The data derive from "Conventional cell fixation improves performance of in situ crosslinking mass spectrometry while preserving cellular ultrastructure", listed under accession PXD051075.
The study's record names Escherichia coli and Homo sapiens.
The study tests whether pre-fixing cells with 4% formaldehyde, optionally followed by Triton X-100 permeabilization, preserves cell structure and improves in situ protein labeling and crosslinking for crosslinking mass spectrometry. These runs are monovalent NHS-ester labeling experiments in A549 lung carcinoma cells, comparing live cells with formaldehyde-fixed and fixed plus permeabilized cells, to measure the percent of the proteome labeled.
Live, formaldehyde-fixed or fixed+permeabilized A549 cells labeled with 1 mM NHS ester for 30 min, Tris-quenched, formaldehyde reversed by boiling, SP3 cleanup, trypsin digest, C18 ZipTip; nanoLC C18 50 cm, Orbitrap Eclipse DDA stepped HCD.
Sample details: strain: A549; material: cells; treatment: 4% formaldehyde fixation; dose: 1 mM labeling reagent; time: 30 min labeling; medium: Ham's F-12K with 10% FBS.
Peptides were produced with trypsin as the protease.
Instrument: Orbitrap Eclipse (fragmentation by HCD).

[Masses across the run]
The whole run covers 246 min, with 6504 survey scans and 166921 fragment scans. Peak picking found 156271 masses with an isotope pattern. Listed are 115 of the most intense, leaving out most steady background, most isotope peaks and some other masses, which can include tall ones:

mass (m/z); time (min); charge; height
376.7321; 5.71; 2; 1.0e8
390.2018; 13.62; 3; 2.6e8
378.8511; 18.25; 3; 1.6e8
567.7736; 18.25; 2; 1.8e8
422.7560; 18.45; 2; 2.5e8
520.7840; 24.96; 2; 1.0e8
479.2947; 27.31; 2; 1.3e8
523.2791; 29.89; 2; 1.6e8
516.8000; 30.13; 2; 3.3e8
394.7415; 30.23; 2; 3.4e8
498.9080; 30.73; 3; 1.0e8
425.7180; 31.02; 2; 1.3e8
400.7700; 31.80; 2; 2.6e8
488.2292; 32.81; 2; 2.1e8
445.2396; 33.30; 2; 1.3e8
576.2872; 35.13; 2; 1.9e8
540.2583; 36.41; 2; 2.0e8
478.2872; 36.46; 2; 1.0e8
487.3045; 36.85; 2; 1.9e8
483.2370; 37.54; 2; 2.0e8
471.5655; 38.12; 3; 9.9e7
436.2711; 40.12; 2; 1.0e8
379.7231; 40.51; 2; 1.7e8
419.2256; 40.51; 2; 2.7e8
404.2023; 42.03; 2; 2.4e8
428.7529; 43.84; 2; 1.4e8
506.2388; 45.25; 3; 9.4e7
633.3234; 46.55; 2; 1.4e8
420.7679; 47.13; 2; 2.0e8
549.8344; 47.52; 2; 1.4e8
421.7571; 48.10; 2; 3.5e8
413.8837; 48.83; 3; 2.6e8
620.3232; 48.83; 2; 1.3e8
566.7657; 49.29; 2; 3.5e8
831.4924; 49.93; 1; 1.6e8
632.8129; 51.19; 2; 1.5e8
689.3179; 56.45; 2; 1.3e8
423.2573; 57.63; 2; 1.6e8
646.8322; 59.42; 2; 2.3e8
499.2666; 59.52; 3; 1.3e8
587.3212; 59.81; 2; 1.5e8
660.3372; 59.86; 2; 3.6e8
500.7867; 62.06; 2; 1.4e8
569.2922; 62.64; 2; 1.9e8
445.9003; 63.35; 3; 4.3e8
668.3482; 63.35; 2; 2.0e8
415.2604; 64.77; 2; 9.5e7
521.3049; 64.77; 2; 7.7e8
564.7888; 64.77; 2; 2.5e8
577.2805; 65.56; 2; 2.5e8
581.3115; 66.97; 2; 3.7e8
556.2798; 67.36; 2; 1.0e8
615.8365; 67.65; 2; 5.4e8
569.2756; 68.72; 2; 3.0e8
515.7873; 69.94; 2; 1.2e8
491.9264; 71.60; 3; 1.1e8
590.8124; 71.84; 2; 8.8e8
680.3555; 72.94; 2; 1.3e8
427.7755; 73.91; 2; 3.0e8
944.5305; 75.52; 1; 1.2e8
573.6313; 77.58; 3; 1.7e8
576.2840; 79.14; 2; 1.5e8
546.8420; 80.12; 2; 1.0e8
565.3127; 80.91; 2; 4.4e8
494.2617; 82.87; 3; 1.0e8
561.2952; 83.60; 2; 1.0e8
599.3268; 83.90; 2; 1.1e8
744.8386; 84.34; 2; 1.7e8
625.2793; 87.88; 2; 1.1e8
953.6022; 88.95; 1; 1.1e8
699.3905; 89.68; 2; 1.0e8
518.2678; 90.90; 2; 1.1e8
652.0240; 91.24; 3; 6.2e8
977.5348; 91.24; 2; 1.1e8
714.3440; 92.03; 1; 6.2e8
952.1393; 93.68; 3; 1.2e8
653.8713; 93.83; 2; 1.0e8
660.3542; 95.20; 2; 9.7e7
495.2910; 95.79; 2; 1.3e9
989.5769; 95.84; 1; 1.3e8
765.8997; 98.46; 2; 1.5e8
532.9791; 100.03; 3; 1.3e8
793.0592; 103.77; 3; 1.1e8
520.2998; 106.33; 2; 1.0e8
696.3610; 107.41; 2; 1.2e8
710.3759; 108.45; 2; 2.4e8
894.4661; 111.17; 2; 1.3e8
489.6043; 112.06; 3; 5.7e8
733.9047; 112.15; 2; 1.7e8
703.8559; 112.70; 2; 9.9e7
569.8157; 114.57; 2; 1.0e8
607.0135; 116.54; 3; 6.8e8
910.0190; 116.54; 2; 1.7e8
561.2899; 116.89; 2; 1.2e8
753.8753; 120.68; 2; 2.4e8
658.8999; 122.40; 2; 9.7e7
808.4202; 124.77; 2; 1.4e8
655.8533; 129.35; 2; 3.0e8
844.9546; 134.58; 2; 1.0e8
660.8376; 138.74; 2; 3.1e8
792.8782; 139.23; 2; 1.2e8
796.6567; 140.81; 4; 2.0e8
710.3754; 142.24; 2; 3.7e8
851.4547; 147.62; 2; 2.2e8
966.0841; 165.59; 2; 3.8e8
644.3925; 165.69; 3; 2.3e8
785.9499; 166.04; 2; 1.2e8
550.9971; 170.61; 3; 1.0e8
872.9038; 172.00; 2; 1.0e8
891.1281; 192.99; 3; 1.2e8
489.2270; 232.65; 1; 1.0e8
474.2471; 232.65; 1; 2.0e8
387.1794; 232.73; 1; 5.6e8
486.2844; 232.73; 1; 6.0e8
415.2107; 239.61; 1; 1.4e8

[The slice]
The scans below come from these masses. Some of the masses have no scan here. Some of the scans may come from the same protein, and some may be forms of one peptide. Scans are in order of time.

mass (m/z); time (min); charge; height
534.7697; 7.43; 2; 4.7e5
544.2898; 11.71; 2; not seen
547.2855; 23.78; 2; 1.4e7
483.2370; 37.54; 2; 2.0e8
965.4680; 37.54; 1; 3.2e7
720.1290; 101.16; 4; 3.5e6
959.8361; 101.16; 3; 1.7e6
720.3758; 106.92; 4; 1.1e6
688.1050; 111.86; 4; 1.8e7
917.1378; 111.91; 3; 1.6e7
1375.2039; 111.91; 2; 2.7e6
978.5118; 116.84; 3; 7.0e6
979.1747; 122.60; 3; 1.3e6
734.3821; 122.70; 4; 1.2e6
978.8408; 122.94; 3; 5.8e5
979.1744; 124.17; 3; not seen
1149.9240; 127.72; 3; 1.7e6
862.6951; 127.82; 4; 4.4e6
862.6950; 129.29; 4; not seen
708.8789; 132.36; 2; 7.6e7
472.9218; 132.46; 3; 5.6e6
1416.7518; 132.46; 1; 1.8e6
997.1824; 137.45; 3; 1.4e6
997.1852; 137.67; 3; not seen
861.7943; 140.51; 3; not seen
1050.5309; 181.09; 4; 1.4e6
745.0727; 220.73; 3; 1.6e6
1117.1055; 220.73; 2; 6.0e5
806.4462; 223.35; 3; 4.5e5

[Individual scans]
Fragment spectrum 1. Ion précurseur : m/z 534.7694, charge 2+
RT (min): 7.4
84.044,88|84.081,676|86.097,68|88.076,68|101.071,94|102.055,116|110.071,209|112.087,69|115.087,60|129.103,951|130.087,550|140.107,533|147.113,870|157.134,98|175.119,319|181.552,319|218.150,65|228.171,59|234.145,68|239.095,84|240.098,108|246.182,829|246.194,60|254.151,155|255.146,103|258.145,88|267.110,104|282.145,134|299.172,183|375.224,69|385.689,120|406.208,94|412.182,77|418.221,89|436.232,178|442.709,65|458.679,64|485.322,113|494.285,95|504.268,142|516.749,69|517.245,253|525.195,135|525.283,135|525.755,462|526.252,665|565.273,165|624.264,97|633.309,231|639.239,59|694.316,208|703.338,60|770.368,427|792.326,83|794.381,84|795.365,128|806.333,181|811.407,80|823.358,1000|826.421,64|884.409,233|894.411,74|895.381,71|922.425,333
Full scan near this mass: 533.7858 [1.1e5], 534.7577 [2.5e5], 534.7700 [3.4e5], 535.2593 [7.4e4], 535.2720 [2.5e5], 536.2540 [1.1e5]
Top hit: K(+56.03)NHEEEVK
Match confidence: low, 55%
Close rivals: (+56.03)-KNHEEEVK, very low, 30%
The peaks do not settle the modification site.
Fragment ions, assuming the first:
immonium E-H2O	84.044
immonium K-NH3	84.081
immonium E	102.055
immonium H	110.071
y1-H2O+	129.103
y1-NH3+	130.087
y1+	147.113
a1+	157.134
y2-H2O+	228.171
y2+	246.182
int. HE	267.110
b2-NH3+	282.145
b2+	299.172
y3+	375.224
y6++	385.689
b6++	412.182
b3-H2O+	418.221
b3+	436.232
y7++	442.709
y4+	504.268
int. HEEE	525.195
p-NH3++	526.252
b4+	565.273
y5+	633.309
b5+	694.316
y6+	770.368
a6+	795.365
b6-NH3+	806.333
b6+	823.358
y7+	884.409
b7+	922.425

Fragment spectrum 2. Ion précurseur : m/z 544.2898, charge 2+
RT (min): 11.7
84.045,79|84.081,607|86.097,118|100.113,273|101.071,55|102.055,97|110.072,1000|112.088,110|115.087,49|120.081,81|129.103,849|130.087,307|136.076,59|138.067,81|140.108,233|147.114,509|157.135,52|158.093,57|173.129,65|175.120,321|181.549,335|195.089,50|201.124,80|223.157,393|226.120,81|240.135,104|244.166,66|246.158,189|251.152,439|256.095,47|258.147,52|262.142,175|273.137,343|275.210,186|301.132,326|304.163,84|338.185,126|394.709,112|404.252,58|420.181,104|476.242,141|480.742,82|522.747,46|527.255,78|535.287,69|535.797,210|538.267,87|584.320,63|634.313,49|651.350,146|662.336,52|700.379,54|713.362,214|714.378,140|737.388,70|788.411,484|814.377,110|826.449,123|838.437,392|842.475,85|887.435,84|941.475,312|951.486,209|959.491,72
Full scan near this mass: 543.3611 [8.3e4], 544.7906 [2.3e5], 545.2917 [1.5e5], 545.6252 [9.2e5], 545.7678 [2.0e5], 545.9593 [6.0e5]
Top hit: K(+56.03)NREELDK
Match confidence: low, 60%
Fragment ions:
immonium E-H2O	84.045
immonium K-NH3	84.081
immonium L/I	86.097
immonium E	102.055
immonium R-NH3	112.088
y1-H2O+	129.103
y1-NH3+	130.087
y1+	147.114
a1+	157.135
y2+	262.142
p-H2O++	535.287
b4+	584.320
b5+	713.362
b6+	826.449
b7+	941.475

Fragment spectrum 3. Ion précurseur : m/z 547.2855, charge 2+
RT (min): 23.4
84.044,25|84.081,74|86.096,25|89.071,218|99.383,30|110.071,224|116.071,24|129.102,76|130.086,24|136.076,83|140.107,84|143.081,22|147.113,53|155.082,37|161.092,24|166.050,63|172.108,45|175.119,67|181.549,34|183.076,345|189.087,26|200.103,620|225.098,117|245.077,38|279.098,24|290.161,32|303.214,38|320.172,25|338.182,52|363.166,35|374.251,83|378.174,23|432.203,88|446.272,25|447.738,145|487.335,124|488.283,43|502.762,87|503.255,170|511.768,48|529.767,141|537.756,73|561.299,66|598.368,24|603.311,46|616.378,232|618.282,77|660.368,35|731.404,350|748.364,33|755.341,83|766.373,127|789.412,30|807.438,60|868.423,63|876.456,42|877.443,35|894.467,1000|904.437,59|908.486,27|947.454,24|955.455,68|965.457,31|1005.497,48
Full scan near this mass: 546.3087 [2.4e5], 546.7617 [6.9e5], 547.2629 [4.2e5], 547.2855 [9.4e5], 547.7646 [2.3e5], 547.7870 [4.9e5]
Top hit: AQYDELARK
Match confidence: very high, 99%
Fragment ions:
immonium E-H2O	84.044
immonium K-NH3	84.081
immonium L/I	86.096
y1-H2O+	129.102
y1-NH3+	130.086
immonium Y	136.076
y1+	147.113
a2+	172.108
b2-NH3+	183.076
b2+	200.103
int. DE	245.077
int. YD	279.098
y2+	303.214
b3+	363.166
y3+	374.251
y7++	447.738
y4+	487.335
y8-H2O++	502.762
y8-NH3++	503.255
y8++	511.768
y5-H2O+	598.368
y5+	616.378
y6+	731.404
y7-H2O+	876.456
y7-NH3+	877.443
y7+	894.467
b8+	947.454
y8-NH3+	1005.497
Another precursor seems to contribute: HSIHWPC(+57.02)R (2+), giving y1+ 175.119, b2+ 225.098, b3+ 338.182, y3+ 432.203, y4+ 618.282, y5+ 755.341, y6+ 868.423, y7+ 955.455

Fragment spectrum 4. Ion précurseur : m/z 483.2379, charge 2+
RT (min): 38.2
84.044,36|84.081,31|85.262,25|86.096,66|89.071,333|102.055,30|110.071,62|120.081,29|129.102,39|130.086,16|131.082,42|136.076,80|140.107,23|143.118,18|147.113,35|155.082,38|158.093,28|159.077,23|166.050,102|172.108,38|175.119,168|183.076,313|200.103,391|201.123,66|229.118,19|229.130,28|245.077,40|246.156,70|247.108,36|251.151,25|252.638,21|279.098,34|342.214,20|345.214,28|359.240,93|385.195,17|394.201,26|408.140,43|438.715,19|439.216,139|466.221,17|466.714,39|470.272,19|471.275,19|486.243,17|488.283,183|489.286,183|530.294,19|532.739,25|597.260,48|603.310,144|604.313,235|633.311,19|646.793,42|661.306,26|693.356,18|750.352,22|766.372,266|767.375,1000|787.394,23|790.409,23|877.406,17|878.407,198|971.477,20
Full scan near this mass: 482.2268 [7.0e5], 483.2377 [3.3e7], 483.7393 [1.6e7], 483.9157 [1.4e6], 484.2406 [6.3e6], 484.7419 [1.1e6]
Relative to scan 3, the neutral mass is about 128.10 Da lighter. Recurring here: scan 3's b2+. Shifted by that mass: that scan's y2+ to 175.119 (y1+ here), y3+ to 246.156 (y2+ here), y4+ to 359.240 (y3+ here), y5+ to 488.283 (y4+ here), y6+ to 603.310 (y5+ here).
Top hit: AQYDELAR
Match confidence: very high, 99%
Fragment ions:
immonium E-H2O	84.044
immonium L/I	86.096
immonium E	102.055
immonium Y	136.076
y1-NH3+	158.093
a2+	172.108
y1+	175.119
b2-NH3+	183.076
b2+	200.103
y2-NH3+	229.130
y2+	246.156
y3-NH3+	342.214
y3+	359.240
int. YDE	408.140
y7-H2O++	438.715
y4-H2O+	470.272
y4+	488.283
y5+	603.310
y6+	766.372
y7-NH3+	877.406

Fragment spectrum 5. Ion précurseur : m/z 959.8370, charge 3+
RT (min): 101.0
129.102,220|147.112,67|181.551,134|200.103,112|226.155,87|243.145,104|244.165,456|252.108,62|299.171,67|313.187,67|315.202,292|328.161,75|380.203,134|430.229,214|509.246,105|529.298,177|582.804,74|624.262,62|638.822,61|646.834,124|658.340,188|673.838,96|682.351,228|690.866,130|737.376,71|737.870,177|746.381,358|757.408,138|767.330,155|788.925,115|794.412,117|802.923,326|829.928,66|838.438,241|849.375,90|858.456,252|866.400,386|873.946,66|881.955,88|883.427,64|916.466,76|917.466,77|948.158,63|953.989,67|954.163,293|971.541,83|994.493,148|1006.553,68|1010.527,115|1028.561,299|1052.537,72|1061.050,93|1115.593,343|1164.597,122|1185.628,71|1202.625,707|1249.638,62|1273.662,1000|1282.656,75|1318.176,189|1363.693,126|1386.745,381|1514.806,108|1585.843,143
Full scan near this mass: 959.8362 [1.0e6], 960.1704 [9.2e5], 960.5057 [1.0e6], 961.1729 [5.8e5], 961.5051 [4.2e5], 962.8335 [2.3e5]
Top hit: KNHEEEVKGLQAQIASSGLTVEVDAPK
Match confidence: very high, 99%
Fragment ions:
y1-H2O+	129.102
y1+	147.112
int. QA	200.103
y2-H2O+	226.155
b2+	243.145
y2+	244.165
int. NH	252.108
int. GLQ	299.171
int. LQA	313.187
y3+	315.202
int. QAQ	328.161
b3+	380.203
y4+	430.229
b4+	509.246
y5+	529.298
b10++	582.804
b11++	646.834
y6+	658.340
b12-NH3++	673.838
b12++	682.351
b13-H2O++	737.376
b13-NH3++	737.870
b13++	746.381
y7+	757.408
b6+	767.330
b14-NH3++	794.412
b14++	802.923
b15-NH3++	829.928
b15++	838.438
b7-NH3+	849.375
y8+	858.456
b7+	866.400
b16++	881.955
b17-H2O++	916.466
b18++	953.989
p-NH3+++	954.163
y9+	971.541
b8+	994.493
y20++	1006.553
b19++	1010.527
y10+	1028.561
b20-NH3++	1052.537
b20++	1061.050
y11+	1115.593
b10+	1164.597
y12+	1202.625
y13+	1273.662
y25++	1318.176
b12+	1363.693
y14+	1386.745
y15+	1514.806
y16+	1585.843

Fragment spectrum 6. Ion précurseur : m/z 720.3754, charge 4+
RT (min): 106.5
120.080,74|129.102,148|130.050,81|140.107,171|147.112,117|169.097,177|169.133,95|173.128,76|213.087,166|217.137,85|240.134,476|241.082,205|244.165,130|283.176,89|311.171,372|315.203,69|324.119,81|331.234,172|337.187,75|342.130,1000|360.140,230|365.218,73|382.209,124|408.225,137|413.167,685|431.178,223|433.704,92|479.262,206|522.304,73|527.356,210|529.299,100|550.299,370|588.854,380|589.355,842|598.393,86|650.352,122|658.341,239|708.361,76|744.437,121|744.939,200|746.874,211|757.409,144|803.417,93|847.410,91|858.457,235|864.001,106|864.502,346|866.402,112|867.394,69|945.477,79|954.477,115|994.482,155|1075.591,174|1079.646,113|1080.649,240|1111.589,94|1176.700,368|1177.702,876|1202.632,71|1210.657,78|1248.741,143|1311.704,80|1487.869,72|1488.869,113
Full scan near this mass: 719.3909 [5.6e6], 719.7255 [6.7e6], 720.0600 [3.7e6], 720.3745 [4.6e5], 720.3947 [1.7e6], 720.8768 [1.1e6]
Top hit: KNHEEEVKGLQ(+0.98)AQIASSGLTVEVDAPK
Match confidence: low, 40%
Close rivals: KNHEEEVKGLQAQ(+0.98)IASSGLTVEVDAPK, low, 40%; KN(+0.98)HEEEVKGLQAQIASSGLTVEVDAPK, very low, 15%
The peaks do not settle the modification site.
Fragment ions, assuming the first:
y1-H2O+	129.102
y1+	147.112
y2+	244.165
y3+	315.203
b7++	433.704
y5+	529.299
y6+	658.341
b13++	746.874
y7+	757.409
b14++	803.417
y8+	858.457
b7+	866.402
b18-H2O++	945.477
b18++	954.477
y12+	1202.632

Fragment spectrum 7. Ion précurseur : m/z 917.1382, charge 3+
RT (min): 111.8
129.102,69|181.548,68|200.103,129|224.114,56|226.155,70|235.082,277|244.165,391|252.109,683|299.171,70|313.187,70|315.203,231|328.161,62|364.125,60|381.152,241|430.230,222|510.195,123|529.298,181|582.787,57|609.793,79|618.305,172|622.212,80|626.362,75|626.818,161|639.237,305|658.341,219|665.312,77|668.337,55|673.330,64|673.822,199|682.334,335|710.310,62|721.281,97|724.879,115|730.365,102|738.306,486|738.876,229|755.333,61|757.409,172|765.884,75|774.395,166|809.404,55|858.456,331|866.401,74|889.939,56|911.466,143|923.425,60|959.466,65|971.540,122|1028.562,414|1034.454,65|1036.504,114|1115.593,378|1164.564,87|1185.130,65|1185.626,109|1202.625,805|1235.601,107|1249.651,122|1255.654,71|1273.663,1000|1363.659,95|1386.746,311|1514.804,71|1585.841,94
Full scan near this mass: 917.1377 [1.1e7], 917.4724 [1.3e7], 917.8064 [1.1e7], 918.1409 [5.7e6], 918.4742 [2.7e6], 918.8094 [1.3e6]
Against scan 5, this peptide measures about 128.10 Da lighter. The peaks in common include that scan's y9+, y10+, y11+, y12+, y13+, y14+, y15+ and y16+. Shifted by that mass: scan 5's b3+ to 252.109 (b2+ here), b4+ to 381.152 (b3+ here), b6+ to 639.237 (b5+ here), b7+ to 738.306 (b6+ here), b8+ to 866.401 (b7+ here).
Top hit: NHEEEVKGLQAQIASSGLTVEVDAPK
Match confidence: very high, 99%
Fragment ions:
y1-H2O+	129.102
int. QA	200.103
a2+	224.114
y2-H2O+	226.155
b2-NH3+	235.082
y2+	244.165
b2+	252.109
int. GLQ	299.171
int. LQA	313.187
y3+	315.203
int. QAQ	328.161
b3-NH3+	364.125
b3+	381.152
y4+	430.230
b4+	510.195
y5+	529.298
b10++	582.787
b11-NH3++	609.793
b11++	618.305
b5-NH3+	622.212
b5+	639.237
y6+	658.341
b12-H2O++	673.330
b12-NH3++	673.822
b12++	682.334
a6+	710.310
b6-NH3+	721.281
b13-NH3++	730.365
b6+	738.306
b13++	738.876
y7+	757.409
b14-NH3++	765.884
b14++	774.395
b15-NH3++	809.404
y8+	858.456
b7+	866.401
b17++	889.939
p-NH3+++	911.466
b8+	923.425
y9+	971.540
y10+	1028.562
b9+	1036.504
y11+	1115.593
b10+	1164.564
y23++	1185.130
y23++ isotope	1185.626
y12+	1202.625
b11+	1235.601
y24++	1249.651
y13-H2O+	1255.654
y13+	1273.663
b12+	1363.659
y14+	1386.746
y15+	1514.804
y16+	1585.841

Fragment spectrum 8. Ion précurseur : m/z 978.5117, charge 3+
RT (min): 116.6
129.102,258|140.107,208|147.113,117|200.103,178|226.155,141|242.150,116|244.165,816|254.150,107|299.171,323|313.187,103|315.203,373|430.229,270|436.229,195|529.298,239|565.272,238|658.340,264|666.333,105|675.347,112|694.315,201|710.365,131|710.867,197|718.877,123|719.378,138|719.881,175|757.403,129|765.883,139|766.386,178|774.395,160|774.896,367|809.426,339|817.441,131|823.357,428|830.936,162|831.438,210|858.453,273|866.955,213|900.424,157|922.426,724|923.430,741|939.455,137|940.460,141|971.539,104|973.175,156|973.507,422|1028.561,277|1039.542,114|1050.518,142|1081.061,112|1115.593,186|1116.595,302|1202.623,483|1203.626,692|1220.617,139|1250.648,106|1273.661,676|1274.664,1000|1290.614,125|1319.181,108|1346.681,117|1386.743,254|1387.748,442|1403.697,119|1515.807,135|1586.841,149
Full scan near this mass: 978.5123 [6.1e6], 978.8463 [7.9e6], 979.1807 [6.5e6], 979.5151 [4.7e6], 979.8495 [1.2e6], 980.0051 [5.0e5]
Relative to scan 5, the neutral mass is about 56.02 Da heavier. The peaks in common include that scan's y7+, y8+, y9+, y10+, y11+, y12+, y13+ and y14+. Shifted by that mass: that scan's b2+ to 299.171, b3+ to 436.229, b4+ to 565.272, b6+ to 823.357, b7+ to 922.426.
Top hit: K(+56.03)NHEEEVKGLQAQIASSGLTVEVDAPK
Match confidence: high, 85%
Close rivals: (+56.03)-KNHEEEVKGLQAQIASSGLTVEVDAPK, very low, 5%
The peaks do not settle the modification site.
Fragment ions, assuming the first:
y1-H2O+	129.102
y1+	147.113
int. QA	200.103
y2-H2O+	226.155
int. LQ	242.150
y2+	244.165
b2+	299.171
int. LQA	313.187
y3+	315.203
y4+	430.229
b3+	436.229
y5+	529.298
b4+	565.272
y6+	658.340
b11-NH3++	666.333
b5+	694.315
b12++	710.365
b12++ isotope	710.867
y7+	757.403
b13-NH3++	765.883
b13-NH3++ isotope	766.386
b13++	774.395
b6+	823.357
b14++	830.936
b14++ isotope	831.438
y8+	858.453
b7+	922.426
b7+ isotope	923.430
y9+	971.539
y10+	1028.561
b8+	1050.518
y11+	1115.593
y12+	1202.623
y12+ isotope	1203.626
b10+	1220.617
y13+	1273.661
y13+ isotope	1274.664
y14+	1386.743

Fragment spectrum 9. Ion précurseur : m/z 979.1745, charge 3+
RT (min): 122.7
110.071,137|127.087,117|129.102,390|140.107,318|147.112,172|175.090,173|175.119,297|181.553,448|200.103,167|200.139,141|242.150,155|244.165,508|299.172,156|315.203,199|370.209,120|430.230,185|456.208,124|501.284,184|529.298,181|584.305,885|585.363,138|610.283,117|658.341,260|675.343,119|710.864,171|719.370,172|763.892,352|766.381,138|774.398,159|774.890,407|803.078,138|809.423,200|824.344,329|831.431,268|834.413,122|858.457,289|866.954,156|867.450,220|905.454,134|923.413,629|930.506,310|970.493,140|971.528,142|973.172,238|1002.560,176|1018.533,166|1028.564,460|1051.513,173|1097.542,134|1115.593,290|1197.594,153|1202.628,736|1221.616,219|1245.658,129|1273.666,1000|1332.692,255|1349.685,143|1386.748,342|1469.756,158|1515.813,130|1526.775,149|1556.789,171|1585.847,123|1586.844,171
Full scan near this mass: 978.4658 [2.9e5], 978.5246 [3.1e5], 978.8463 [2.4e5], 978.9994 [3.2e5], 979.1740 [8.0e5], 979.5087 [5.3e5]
Top hit: KNHEEEVK(+58.01)GLQAQIASSGLTVEVDAPK
Match confidence: low, 45%
Close rivals: K(+58.01)NHEEEVKGLQAQIASSGLTVEVDAPK, very low, 5%
The peaks do not settle the modification site.
Fragment ions, assuming the first:
immonium H	110.071
y1-H2O+	129.102
y1+	147.112
y2+	244.165
int. GLQ	299.172
y3+	315.203
int. GLQA	370.209
y4+	430.230
y5+	529.298
y6+	658.341
b13-H2O++	766.381
y8+	858.457
b15++	867.450
p-H2O+++	973.172
y10+	1028.564
y11+	1115.593
y12+	1202.628
y13+	1273.666
y14+	1386.748
y16+	1585.847
y16+ isotope	1586.844

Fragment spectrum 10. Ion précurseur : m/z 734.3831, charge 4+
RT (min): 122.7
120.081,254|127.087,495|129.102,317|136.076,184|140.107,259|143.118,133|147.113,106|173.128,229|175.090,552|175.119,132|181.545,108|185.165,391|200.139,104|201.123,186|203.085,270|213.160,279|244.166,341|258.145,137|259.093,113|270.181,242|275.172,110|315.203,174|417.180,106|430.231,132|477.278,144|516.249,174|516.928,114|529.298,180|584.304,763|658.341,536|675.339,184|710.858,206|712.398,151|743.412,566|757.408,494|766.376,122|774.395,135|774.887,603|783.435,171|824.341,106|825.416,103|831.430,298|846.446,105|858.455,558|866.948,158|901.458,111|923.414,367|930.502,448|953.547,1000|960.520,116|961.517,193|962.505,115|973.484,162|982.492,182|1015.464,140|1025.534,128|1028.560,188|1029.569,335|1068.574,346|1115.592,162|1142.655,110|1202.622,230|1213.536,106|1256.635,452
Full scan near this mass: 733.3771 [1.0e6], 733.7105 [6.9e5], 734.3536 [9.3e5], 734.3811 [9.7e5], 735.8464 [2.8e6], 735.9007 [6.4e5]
Top hit: K(+57.02)NHEEEVKGLQAQIASSGLTVEVDAPK
Match confidence: very low, 35%
Close rivals: KNH(+57.02)EEEVKGLQAQIASSGLTVEVDAPK, very low, 20%; KNHEEE(+57.02)VKGLQAQIASSGLTVEVDAPK, very low, 5%; KNHE(+57.02)EEVKGLQAQIASSGLTVEVDAPK, very low, 5%
The peaks do not settle the modification site.
Fragment ions, assuming the first:
y1-H2O+	129.102
y1+	147.113
int. TV-CO	173.128
int. TV	201.123
y2+	244.166
int. SGL	258.145
int. EE	259.093
y3+	315.203
y4+	430.231
b13+++	516.928
y5+	529.298
y6+	658.341
b11++	675.339
b12++	710.858
y7+	757.408
b13-NH3++	766.376
b13++	774.887
b6+	824.341
b14++	831.430
y8+	858.455
b15++	866.948
b16-H2O++	901.458
b7+	923.414
b18-H2O++	973.484
b18++	982.492
y10+	1028.560
y11+	1115.592
y12+	1202.622
y13-NH3+	1256.635

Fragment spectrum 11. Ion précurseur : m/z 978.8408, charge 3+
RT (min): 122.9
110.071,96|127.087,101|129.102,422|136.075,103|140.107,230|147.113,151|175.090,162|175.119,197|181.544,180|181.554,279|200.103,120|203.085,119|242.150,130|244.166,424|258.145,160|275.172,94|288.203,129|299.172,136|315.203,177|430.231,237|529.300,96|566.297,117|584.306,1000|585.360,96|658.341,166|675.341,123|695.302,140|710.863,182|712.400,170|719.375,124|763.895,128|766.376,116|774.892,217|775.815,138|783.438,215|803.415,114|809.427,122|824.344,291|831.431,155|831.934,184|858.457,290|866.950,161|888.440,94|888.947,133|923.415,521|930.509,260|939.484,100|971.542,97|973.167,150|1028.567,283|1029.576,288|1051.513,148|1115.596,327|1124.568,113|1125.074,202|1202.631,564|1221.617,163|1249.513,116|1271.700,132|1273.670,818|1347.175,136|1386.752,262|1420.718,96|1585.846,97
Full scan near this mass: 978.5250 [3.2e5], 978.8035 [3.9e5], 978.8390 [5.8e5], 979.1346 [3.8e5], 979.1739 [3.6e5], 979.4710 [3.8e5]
Top hit: KNH(+57.02)EEEVKGLQAQIASSGLTVEVDAPK
Match confidence: very low, 30%
Close rivals: K(+57.02)NHEEEVKGLQAQIASSGLTVEVDAPK, very low, 15%; KNHE(+57.02)EEVKGLQAQIASSGLTVEVDAPK, very low, 10%; KNHEE(+57.02)EVKGLQAQIASSGLTVEVDAPK, very low, 10%
The peaks do not settle the modification site.
Fragment ions, assuming the first:
immonium H	110.071
y1-H2O+	129.102
y1+	147.113
int. QA	200.103
int. LQ	242.150
y2+	244.166
int. SGL	258.145
int. GLQ	299.172
y3+	315.203
y4+	430.231
y5+	529.300
y6+	658.341
b11++	675.341
b5+	695.302
b12++	710.863
b13-NH3++	766.376
b13++	774.892
b6+	824.344
b14++	831.431
b14++ isotope	831.934
y8+	858.457
b15++	866.950
b7+	923.415
y9+	971.542
p-NH3+++	973.167
y10+	1028.567
y10+ isotope	1029.576
b8+	1051.513
y11+	1115.596
y12+	1202.631
b10+	1221.617
y13+	1273.670
y14+	1386.752
b12+	1420.718
y16+	1585.846

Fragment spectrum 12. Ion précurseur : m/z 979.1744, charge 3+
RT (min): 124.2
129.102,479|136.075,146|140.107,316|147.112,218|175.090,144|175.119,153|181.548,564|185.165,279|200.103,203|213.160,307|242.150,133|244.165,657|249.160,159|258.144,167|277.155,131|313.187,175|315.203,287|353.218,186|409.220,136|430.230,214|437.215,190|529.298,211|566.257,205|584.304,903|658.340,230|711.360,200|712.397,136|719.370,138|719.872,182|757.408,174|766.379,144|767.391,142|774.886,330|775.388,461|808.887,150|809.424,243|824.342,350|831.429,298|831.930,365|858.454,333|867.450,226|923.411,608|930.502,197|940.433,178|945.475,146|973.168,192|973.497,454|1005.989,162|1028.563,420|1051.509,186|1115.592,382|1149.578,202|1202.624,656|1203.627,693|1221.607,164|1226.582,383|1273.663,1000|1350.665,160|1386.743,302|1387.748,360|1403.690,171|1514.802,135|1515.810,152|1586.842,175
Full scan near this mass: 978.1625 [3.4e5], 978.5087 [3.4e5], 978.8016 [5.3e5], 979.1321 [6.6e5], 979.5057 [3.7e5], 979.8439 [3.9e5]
Against scan 5, this peptide measures about 58.01 Da heavier. The peaks in common include scan 5's y7+, y8+, y10+, y11+, y12+, y13+, y14+ and y15+. Moved by the same mass, divided by the ion's charge: scan 5's b12++ to 711.360, b13++ to 775.388, b14++ to 831.930, b15++ to 867.450.
Top hit: KNHEEEVK(+58.01)GLQAQIASSGLTVEVDAPK
Match confidence: low, 50%
Close rivals: K(+58.01)NHEEEVKGLQAQIASSGLTVEVDAPK, very low, 10%
The peaks do not settle the modification site.
Fragment ions, assuming the first:
y1-H2O+	129.102
y1+	147.112
int. QA	200.103
int. LQ	242.150
y2+	244.165
int. SGL	258.144
int. LQA	313.187
y3+	315.203
y4+	430.230
y5+	529.298
y6+	658.340
b12++	711.360
y7+	757.408
b13-H2O++	766.379
b13++	775.388
b14++	831.930
y8+	858.454
b15++	867.450
b17-H2O++	945.475
p-H2O+++	973.168
p-NH3+++	973.497
y10+	1028.563
y11+	1115.592
y12+	1202.624
y12+ isotope	1203.627
y13+	1273.663
b11+	1350.665
y14+	1386.743
y14+ isotope	1387.748
b12-H2O+	1403.690
y15+	1514.802
y15+ isotope	1515.810

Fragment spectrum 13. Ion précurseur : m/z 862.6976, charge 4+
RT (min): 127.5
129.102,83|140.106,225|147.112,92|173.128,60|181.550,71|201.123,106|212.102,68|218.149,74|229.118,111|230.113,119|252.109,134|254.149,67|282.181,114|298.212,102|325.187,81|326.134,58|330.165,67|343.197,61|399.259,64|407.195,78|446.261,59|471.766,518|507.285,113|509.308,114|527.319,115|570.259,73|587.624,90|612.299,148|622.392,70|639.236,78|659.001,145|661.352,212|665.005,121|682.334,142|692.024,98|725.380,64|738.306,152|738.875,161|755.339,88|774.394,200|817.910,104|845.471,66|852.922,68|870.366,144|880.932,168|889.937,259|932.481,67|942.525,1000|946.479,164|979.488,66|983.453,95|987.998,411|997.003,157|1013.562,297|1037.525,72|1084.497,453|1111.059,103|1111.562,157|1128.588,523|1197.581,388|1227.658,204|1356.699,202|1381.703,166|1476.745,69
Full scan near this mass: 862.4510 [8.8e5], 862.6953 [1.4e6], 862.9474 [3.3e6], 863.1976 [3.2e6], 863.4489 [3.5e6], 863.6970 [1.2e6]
Relative to scan 7, this peptide measures about 698.37 Da heavier. The peaks in common include that scan's b2+, b5+, b6+, b12++, b13++, b14++ and b17++. Moved by the same mass: that scan's y2+ to 942.525 (y8+ here), y3+ to 1013.562 (y9+ here), y4+ to 1128.588 (y10+ here), y5+ to 1227.658 (y11+ here), y6+ to 1356.699 (y12+ here).
Top hit: NHEEEVKGLQAQIASSGLTVEVDAPK(+56.03)SQDLAK
Match confidence: high, 90%
Fragment ions:
y1-H2O+	129.102
y1+	147.112
y2-NH3+	201.123
y2+	218.149
int. EV	229.118
b2+	252.109
int. PK(+56.03)	282.181
int. TVE	330.165
y4+	446.261
y8++	471.766
y9++	507.285
int. PK(+56.03)SQD	612.299
b5+	639.236
y6+	661.352
b19+++	665.005
b12++	682.334
int. PK(+56.03)SQDL	725.380
b6+	738.306
b13++	738.875
b14++	774.394
b15++	817.910
y7+	845.471
b17-H2O++	880.932
b17++	889.937
y8+	942.525
b18++	946.479
b19-H2O++	987.998
b19++	997.003
y9+	1013.562
b20-H2O++	1037.525
b21++	1111.059
y10-NH3+	1111.562
y10+	1128.588
y11+	1227.658
y12+	1356.699
b13+	1476.745

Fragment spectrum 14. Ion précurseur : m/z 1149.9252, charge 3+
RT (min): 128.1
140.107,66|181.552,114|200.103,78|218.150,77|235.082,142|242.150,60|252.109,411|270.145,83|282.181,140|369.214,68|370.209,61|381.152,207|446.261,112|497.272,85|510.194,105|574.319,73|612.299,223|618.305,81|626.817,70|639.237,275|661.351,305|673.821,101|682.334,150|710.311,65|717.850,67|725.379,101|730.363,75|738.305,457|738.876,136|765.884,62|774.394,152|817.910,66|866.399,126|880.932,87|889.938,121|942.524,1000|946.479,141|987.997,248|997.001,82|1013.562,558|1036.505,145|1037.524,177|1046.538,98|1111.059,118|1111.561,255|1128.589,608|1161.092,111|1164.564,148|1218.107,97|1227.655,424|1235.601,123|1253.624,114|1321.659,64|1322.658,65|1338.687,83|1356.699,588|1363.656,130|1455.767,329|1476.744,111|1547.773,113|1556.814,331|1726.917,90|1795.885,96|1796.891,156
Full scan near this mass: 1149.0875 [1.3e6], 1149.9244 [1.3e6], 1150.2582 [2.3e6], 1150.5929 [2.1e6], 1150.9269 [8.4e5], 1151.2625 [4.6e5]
The same neutral mass as scan 13, at another charge. Recurring here: scan 13's y2+, y4+, y6+, y8+, y9+, y10+, y11+ and y12+.
Top hit: NHEEEVKGLQAQIASSGLTVEVDAPK(+56.03)SQDLAK
Match confidence: high, 90%
Fragment ions:
int. QA	200.103
y2+	218.150
b2-NH3+	235.082
int. LQ	242.150
b2+	252.109
int. PK(+56.03)	282.181
int. PK(+56.03)S	369.214
int. GLQA	370.209
b3+	381.152
y4+	446.261
int. PK(+56.03)SQ	497.272
b4+	510.194
y5+	574.319
int. PK(+56.03)SQD	612.299
b11++	618.305
b5+	639.237
y6+	661.351
b12-NH3++	673.821
b12++	682.334
a6+	710.311
int. PK(+56.03)SQDL	725.379
b13-NH3++	730.363
b6+	738.305
b13++	738.876
b14-NH3++	765.884
b14++	774.394
b15++	817.910
b7+	866.399
b17-H2O++	880.932
b17++	889.938
y8+	942.524
b18++	946.479
b19-H2O++	987.997
b19++	997.001
y9+	1013.562
b9+	1036.505
b20-H2O++	1037.524
b20++	1046.538
b21++	1111.059
y10-NH3+	1111.561
y10+	1128.589
b10+	1164.564
b23++	1218.107
y11+	1227.655
b11+	1235.601
b24++	1253.624
y12-H2O+	1338.687
y12+	1356.699
b12+	1363.656
y13+	1455.767
b13+	1476.744
b14+	1547.773
y14+	1556.814
y16+	1726.917

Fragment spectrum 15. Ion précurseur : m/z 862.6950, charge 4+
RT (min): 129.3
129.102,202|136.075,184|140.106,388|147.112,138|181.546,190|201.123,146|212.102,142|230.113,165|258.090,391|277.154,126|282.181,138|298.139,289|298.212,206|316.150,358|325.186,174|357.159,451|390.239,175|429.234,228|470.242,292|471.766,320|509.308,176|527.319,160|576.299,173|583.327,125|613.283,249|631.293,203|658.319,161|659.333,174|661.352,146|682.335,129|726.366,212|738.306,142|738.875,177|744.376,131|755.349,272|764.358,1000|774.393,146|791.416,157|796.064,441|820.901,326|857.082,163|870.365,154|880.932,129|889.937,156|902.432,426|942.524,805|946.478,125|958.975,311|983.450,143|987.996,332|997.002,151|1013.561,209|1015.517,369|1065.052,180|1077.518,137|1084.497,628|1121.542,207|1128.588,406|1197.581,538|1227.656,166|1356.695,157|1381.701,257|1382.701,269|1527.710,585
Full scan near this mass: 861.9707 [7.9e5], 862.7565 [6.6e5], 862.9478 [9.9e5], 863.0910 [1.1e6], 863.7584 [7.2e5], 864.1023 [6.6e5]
Top hit: NHEEEVKGLQAQIASSGLTVEVDAPK(+56.03)SQDLAK
Match confidence: low, 40%
Fragment ions:
y1-H2O+	129.102
y1+	147.112
y2-NH3+	201.123
y4-NH3+	429.234
y8++	471.766
y6+	661.352
b12++	682.335
b6+	738.306
b13++	738.875
b14++	774.393
b17-H2O++	880.932
b17++	889.937
y8+	942.524
b18++	946.478
b19-H2O++	987.996
b19++	997.002
y9+	1013.561
y10+	1128.588
y11+	1227.656
y12+	1356.695

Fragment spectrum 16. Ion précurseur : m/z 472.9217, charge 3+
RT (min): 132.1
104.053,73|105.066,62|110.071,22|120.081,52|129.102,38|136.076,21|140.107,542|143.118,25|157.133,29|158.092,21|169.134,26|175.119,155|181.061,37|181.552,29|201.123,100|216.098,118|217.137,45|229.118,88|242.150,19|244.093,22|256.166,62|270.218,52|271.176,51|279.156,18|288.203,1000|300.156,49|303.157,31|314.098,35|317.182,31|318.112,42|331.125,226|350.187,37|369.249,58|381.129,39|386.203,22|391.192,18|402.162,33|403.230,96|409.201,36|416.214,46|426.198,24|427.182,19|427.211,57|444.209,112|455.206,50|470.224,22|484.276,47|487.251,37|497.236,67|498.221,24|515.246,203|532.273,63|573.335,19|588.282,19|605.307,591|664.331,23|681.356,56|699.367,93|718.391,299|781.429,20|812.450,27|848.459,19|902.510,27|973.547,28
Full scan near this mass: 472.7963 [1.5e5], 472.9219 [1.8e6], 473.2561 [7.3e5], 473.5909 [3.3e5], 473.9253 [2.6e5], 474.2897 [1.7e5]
Top hit: SQDLAK(+56.03)IMADIR
Match confidence: high, 90%
Fragment ions:
immonium M	104.053
y1-NH3+	158.092
y1+	175.119
int. DL-CO	201.123
b2+	216.098
int. DL	229.118
int. QD	244.093
int. AK(+56.03)	256.166
y2-NH3+	271.176
y2+	288.203
int. DLA	300.156
y5++	303.157
b3-NH3+	314.098
int. MAD	318.112
b3+	331.125
b6++	350.187
int. LAK(+56.03)	369.249
y3-NH3+	386.203
y3+	403.230
a4+	416.214
b4-H2O+	426.198
b4-NH3+	427.182
b4+	444.209
int. DLAK(+56.03)	484.276
a5+	487.251
b5-H2O+	497.236
b5-NH3+	498.221
b5+	515.246
y5-NH3+	588.282
y5+	605.307
b6-H2O+	681.356
b6+	699.367
y6+	718.391
b7+	812.450
y7+	902.510
y8+	973.547

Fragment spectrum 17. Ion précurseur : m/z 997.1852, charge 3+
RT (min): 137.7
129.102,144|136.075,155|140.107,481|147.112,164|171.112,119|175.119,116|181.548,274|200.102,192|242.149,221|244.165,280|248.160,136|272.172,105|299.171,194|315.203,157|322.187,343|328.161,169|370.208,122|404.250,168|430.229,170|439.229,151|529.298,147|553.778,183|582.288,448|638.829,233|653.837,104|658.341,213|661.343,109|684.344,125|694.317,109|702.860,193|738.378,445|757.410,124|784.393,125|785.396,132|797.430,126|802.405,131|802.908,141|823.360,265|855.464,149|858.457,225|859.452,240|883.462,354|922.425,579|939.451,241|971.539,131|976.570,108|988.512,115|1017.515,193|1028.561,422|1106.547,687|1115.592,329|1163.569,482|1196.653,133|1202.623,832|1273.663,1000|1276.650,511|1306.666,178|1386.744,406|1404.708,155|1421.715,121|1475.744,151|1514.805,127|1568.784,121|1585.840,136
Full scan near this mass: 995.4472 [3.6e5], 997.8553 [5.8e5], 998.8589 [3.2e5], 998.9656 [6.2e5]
Relative to scan 8, the neutral mass is about 56.02 Da heavier. Recurring here: that scan's y7+, y8+, y9+, y10+, y11+, y12+, y13+ and y14+. Shifted by that mass, divided by the ion's charge: that scan's b8+ to 1106.547, b10+ to 1276.650, b12++ to 738.378, b13++ to 802.405.
Top hit: K(+56.03)NHEEEVK(+56.03)GLQAQIASSGLTVEVDAPK
Match confidence: high, 85%
Close rivals: (+56.03)-KNHEEEVK(+56.03)GLQAQIASSGLTVEVDAPK, very low, 5%
The peaks do not settle the modification site.
Fragment ions, assuming the first:
y1-H2O+	129.102
y1+	147.112
int. GL	171.112
int. QA	200.102
int. K(+56.03)G	242.149
y2+	244.165
b2+	299.171
y3+	315.203
int. QAQ	328.161
int. GLQA	370.208
y4+	430.229
y5+	529.298
b8++	553.778
b9++	582.288
b10++	638.829
y6+	658.341
b5+	694.317
b11++	702.860
b12++	738.378
y7+	757.410
b13++	802.405
b13++ isotope	802.908
b6+	823.360
y8+	858.457
y8+ isotope	859.452
b7+	922.425
y9+	971.539
y10+	1028.561
b8+	1106.547
y11+	1115.592
b9+	1163.569
y12+	1202.623
y13+	1273.663
b10+	1276.650
y14+	1386.744
b11+	1404.708
b12+	1475.744
y15+	1514.805
y16+	1585.840

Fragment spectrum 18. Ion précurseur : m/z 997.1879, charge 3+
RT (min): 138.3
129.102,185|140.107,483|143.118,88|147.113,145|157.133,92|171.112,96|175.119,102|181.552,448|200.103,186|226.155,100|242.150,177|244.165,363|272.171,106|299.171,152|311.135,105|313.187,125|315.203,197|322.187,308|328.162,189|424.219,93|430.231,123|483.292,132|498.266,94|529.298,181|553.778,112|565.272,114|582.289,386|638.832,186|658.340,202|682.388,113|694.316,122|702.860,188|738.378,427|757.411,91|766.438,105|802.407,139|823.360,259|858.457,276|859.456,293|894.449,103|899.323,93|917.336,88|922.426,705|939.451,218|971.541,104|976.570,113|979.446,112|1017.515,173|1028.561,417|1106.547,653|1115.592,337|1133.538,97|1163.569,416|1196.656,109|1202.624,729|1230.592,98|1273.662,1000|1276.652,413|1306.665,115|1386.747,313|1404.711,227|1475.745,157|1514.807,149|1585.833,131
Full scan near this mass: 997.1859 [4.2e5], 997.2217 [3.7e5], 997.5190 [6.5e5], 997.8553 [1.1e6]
Same precursor as scan 17. Recurring here: scan 17's y9+, y10+, y11+, y12+, y13+, y14+, y15+ and y16+.
Top hit: K(+56.03)NHEEEVK(+56.03)GLQAQIASSGLTVEVDAPK
Match confidence: moderate, 80%
Close rivals: (+56.03)-KNHEEEVK(+56.03)GLQAQIASSGLTVEVDAPK, very low, 10%
The peaks do not settle the modification site.
Fragment ions, assuming the first:
y1-H2O+	129.102
int. GL-CO	143.118
y1+	147.113
a1+	157.133
int. GL	171.112
int. QA	200.103
y2-H2O+	226.155
int. K(+56.03)G	242.150
y2+	244.165
b2+	299.171
int. LQA	313.187
y3+	315.203
int. QAQ	328.162
y4+	430.231
int. K(+56.03)GLQ	483.292
y5+	529.298
b8++	553.778
b4+	565.272
b9++	582.289
b10++	638.832
y6+	658.340
b5+	694.316
b11++	702.860
b12++	738.378
y7+	757.411
b13++	802.407
b6+	823.360
y8+	858.457
y8+ isotope	859.456
b7+	922.426
y9+	971.541
y10+	1028.561
b8+	1106.547
y11+	1115.592
b9+	1163.569
y12+	1202.624
y13+	1273.662
b10+	1276.652
y14+	1386.747
b11+	1404.711
b12+	1475.745
y15+	1514.807
y16+	1585.833

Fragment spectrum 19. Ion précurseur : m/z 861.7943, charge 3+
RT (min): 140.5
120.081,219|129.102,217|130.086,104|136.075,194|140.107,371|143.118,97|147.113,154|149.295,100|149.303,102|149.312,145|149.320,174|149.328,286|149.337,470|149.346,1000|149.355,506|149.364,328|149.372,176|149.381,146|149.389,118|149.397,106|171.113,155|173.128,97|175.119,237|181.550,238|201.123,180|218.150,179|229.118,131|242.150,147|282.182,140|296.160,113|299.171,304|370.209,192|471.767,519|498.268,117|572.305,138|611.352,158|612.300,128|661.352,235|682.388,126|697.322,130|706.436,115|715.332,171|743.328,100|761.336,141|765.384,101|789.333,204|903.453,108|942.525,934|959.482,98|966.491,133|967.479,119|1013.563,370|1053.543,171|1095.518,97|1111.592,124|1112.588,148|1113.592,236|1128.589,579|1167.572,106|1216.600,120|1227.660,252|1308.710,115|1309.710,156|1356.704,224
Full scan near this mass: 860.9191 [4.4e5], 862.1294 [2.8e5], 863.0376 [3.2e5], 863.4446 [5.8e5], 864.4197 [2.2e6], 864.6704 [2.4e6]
Top hit: GLQAQIASSGLTVEVDAPK(+56.03)SQDLAK at M+1
Match confidence: high, 90%
Fragment ions:
y1-H2O+	129.102
y1-NH3+	130.086
a2+	143.118
y1+	147.113
b2+	171.113
y2-NH3+	201.123
y2+	218.150
b3+	299.171
b4+	370.209
y8++	471.767
b5+	498.268
b6+	611.352
int. PK(+56.03)SQD	612.300
y6+	661.352
b7+	682.388
y8+	942.525
y9+	1013.563
y10+	1128.589
y11+	1227.660
y12+	1356.704

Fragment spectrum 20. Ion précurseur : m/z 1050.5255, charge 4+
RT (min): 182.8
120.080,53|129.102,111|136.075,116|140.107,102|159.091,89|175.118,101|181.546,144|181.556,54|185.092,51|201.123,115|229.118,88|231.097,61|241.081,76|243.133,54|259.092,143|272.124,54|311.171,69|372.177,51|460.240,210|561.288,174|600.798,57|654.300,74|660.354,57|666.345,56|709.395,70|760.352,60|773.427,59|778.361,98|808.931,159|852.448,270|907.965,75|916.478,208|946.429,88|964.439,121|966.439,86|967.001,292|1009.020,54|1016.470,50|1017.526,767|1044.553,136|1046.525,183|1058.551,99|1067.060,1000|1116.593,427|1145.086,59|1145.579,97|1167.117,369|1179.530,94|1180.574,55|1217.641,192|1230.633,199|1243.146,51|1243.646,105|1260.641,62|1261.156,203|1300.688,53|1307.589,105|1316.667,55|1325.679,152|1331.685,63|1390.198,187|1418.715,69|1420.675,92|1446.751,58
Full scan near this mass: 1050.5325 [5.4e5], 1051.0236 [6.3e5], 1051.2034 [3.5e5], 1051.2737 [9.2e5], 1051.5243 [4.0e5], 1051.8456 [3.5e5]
Top hit: EELDKYWSQQIEESTTVVTTQSAEVGAAETTLTELRR
Match confidence: very high, 99%
Fragment ions:
immonium Y	136.075
immonium W	159.091
y1+	175.118
int. TV	201.123
int. LD	229.118
a2+	231.097
b2-H2O+	241.081
int. EL	243.133
b2+	259.092
int. AAE	272.124
b3+	372.177
b10++	654.300
b6-H2O+	760.352
b6+	778.361
y15++	808.931
y16++	852.448
y17-NH3++	907.965
y17++	916.478
b7-H2O+	946.429
b7+	964.439
y18++	967.001
y19-NH3++	1009.020
y19++	1017.526
y20-NH3++	1058.551
y20++	1067.060
y21++	1116.593
y22++	1167.117
b9+	1179.530
y23++	1217.641
y24++	1261.156
y12-NH3+	1300.688
b10+	1307.589
y25-H2O++	1316.667
y25++	1325.679
y26++	1390.198
b11+	1420.675
y27++	1446.751

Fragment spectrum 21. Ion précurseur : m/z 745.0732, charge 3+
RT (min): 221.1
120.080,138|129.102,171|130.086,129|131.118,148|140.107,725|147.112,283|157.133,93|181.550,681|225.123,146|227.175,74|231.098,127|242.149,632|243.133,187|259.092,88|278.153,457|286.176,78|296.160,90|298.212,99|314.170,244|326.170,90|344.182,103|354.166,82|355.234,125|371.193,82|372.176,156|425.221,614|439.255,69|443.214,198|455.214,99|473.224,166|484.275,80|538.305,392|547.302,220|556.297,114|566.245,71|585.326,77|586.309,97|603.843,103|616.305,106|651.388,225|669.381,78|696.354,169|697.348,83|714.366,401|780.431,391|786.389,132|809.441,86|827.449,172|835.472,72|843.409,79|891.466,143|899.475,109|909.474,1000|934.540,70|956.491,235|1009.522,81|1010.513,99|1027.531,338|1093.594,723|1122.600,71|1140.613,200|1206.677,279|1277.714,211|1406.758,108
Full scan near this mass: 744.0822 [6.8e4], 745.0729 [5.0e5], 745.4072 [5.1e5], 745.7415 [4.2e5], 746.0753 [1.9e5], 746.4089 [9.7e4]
Top hit: LQLETEIEALK(+56.03)EELLFMK
Match confidence: high, 90%
Fragment ions:
immonium F	120.080
y1-H2O+	129.102
y1-NH3+	130.086
y1+	147.112
b2-NH3+	225.123
int. LL	227.175
int. ET	231.098
b2+	242.149
int. LE	243.133
int. EE	259.092
y2+	278.153
int. K(+56.03)E-CO	286.176
int. K(+56.03)E-H2O	296.160
int. LK(+56.03)	298.212
int. K(+56.03)E	314.170
int. LET-H2O	326.170
int. LET	344.182
int. EIE-H2O	354.166
b3+	355.234
int. QLE	371.193
int. EIE	372.176
y3+	425.221
int. K(+56.03)EE	443.214
int. LETE	473.224
b4+	484.275
y4+	538.305
y8++	547.302
int. LK(+56.03)EE	556.297
b5+	585.326
y9++	603.843
y5+	651.388
b6-H2O+	696.354
b6+	714.366
y6+	780.431
b7-H2O+	809.441
b7+	827.449
y7-H2O+	891.466
y7+	909.474
b8+	956.491
b9-H2O+	1009.522
b9+	1027.531
y8+	1093.594
b10-H2O+	1122.600
b10+	1140.613
y9+	1206.677
y10+	1277.714
y11+	1406.758

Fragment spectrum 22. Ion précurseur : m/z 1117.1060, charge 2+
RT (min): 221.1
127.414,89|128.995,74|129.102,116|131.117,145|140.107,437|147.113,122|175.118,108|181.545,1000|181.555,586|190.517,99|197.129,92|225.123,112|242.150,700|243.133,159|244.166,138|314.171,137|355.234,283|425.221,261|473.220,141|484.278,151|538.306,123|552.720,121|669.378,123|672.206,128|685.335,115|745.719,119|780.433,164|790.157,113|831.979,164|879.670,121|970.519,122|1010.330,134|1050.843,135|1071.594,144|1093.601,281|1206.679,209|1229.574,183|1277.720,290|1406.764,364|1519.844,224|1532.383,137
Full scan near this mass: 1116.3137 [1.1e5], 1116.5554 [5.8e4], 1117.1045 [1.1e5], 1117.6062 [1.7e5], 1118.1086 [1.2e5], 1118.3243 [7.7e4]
The same neutral mass as scan 21, at another charge and at about the same time. Recurring here: scan 21's y1+, y3+, y4+, y6+, y8+, y9+, y10+ and y11+.
Top hit: LQLETEIEALK(+56.03)EELLFMK
Match confidence: high, 90%
Fragment ions:
y1-H2O+	129.102
y1+	147.113
b2-NH3+	225.123
b2+	242.150
int. IEA	314.171
b3+	355.234
y3+	425.221
b4+	484.278
y4+	538.306
y6+	780.433
y8+	1093.601
y9+	1206.679
y10+	1277.720
y11+	1406.764
y12+	1519.844

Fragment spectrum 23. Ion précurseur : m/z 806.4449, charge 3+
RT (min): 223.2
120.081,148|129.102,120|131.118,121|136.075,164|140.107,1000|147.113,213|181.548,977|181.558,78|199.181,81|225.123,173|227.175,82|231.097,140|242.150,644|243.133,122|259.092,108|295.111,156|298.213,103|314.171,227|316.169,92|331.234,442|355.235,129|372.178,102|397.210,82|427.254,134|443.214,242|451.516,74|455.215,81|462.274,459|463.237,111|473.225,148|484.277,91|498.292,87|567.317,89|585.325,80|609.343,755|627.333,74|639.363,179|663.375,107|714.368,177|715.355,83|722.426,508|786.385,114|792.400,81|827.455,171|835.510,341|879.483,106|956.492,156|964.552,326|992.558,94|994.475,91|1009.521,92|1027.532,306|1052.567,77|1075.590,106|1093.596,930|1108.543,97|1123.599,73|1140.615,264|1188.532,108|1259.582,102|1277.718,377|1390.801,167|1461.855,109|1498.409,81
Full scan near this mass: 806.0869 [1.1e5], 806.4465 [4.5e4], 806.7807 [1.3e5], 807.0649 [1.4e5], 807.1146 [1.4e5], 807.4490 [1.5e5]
Compared with scan 21, this peptide measures about 184.12 Da heavier. The peaks in common include that scan's b4+, b5+, b6+, b7+, b8+, b9+, b10+ and y1+. Shifted by that mass: scan 21's y2+ to 462.274 (y3+ here), y3+ to 609.343 (y4+ here), y4+ to 722.426 (y5+ here), y5+ to 835.510 (y6+ here), y6+ to 964.552 (y7+ here).
Top hit: LQLETEIEALK(+56.03)EELLFMK(+56.03)K
Match confidence: high, 90%
Fragment ions:
immonium F	120.081
y1-H2O+	129.102
y1+	147.113
int. LL-CO	199.181
b2-NH3+	225.123
int. LL	227.175
int. ET	231.097
b2+	242.150
int. LE	243.133
int. EE	259.092
int. LK(+56.03)	298.213
int. K(+56.03)E	314.171
int. MK(+56.03)	316.169
y2+	331.234
b3+	355.235
int. EIE	372.178
int. LK(+56.03)E	427.254
int. K(+56.03)EE	443.214
y3+	462.274
int. FMK(+56.03)	463.237
int. LETE	473.225
b4+	484.277
int. EALK(+56.03)	498.292
b5-H2O+	567.317
b5+	585.325
y4+	609.343
y9++	639.363
b6+	714.368
y5+	722.426
b7+	827.455
y6+	835.510
b8+	956.492
y7+	964.552
b9-H2O+	1009.521
b9+	1027.532
y8-H2O+	1075.590
y8+	1093.596
b10+	1140.615
y9+	1277.718
y10+	1390.801

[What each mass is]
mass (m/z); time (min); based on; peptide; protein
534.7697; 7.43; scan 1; K(+56.03)NHEEEVK (site uncertain); KRT18 (or a close relative)
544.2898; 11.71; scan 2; K(+56.03)NREELDK (uncertain); KRT18 (or a close relative), if the peptide is right
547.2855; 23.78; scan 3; AQYDELARK; KRT18 (or a close relative)
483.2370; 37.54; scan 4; AQYDELAR; KRT18 (or a close relative)
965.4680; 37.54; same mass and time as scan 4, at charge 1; AQYDELAR; KRT18 (or a close relative)
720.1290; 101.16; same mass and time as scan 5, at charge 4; KNHEEEVKGLQAQIASSGLTVEVDAPK; KRT18 (or a close relative)
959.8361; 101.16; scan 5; KNHEEEVKGLQAQIASSGLTVEVDAPK; KRT18 (or a close relative)
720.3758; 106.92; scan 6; KNHEEEVKGLQ(+0.98)AQIASSGLTVEVDAPK (site uncertain); KRT18 (or a close relative)
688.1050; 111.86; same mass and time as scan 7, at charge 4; NHEEEVKGLQAQIASSGLTVEVDAPK; KRT18 (or a close relative)
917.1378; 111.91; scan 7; NHEEEVKGLQAQIASSGLTVEVDAPK; KRT18 (or a close relative)
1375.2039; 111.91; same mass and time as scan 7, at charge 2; NHEEEVKGLQAQIASSGLTVEVDAPK; KRT18 (or a close relative)
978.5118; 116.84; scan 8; K(+56.03)NHEEEVKGLQAQIASSGLTVEVDAPK (site uncertain); KRT18 (or a close relative)
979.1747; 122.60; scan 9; KNHEEEVK(+58.01)GLQAQIASSGLTVEVDAPK (only a guess); KRT18 (or a close relative), if the peptide is right
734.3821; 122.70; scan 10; K(+57.02)NHEEEVKGLQAQIASSGLTVEVDAPK (only a guess); KRT18 (or a close relative), if the peptide is right
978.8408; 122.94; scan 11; KNH(+57.02)EEEVKGLQAQIASSGLTVEVDAPK (only a guess); KRT18 (or a close relative), if the peptide is right
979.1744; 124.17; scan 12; KNHEEEVK(+58.01)GLQAQIASSGLTVEVDAPK (uncertain); KRT18 (or a close relative), if the peptide is right
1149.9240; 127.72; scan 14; NHEEEVKGLQAQIASSGLTVEVDAPK(+56.03)SQDLAK; KRT18 (or a close relative)
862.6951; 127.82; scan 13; NHEEEVKGLQAQIASSGLTVEVDAPK(+56.03)SQDLAK; KRT18 (or a close relative)
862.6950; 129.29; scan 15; NHEEEVKGLQAQIASSGLTVEVDAPK(+56.03)SQDLAK (only a guess); KRT18 (or a close relative), if the peptide is right
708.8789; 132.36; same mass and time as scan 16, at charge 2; SQDLAK(+56.03)IMADIR; KRT18 (or a close relative)
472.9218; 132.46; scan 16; SQDLAK(+56.03)IMADIR; KRT18 (or a close relative)
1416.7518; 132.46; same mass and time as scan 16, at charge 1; SQDLAK(+56.03)IMADIR; KRT18 (or a close relative)
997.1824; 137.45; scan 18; K(+56.03)NHEEEVK(+56.03)GLQAQIASSGLTVEVDAPK (site uncertain); KRT18 (or a close relative)
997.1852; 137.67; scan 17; K(+56.03)NHEEEVK(+56.03)GLQAQIASSGLTVEVDAPK (site uncertain); KRT18 (or a close relative)
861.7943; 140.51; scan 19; GLQAQIASSGLTVEVDAPK(+56.03)SQDLAK at M+1; KRT18 (or a close relative)
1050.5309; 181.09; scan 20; EELDKYWSQQIEESTTVVTTQSAEVGAAETTLTELRR; KRT18 (or a close relative)
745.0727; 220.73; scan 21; LQLETEIEALK(+56.03)EELLFMK; KRT18 (or a close relative)
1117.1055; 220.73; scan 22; LQLETEIEALK(+56.03)EELLFMK; KRT18 (or a close relative)
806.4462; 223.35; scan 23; LQLETEIEALK(+56.03)EELLFMK(+56.03)K; KRT18 (or a close relative)

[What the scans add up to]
- Scans 1, 3, 4, 5, 6, 7, 8, 13, 14, 16, 17, 18, 19, 20, 21, 22 and 23: 11 peptides of Keratin, type I cytoskeletal 18 (KRT18, P05783). These scans cover residues 197-262 and 265-301 of its 430 residues. Scans 2, 9, 10, 11, 12 and 15 may belong here too.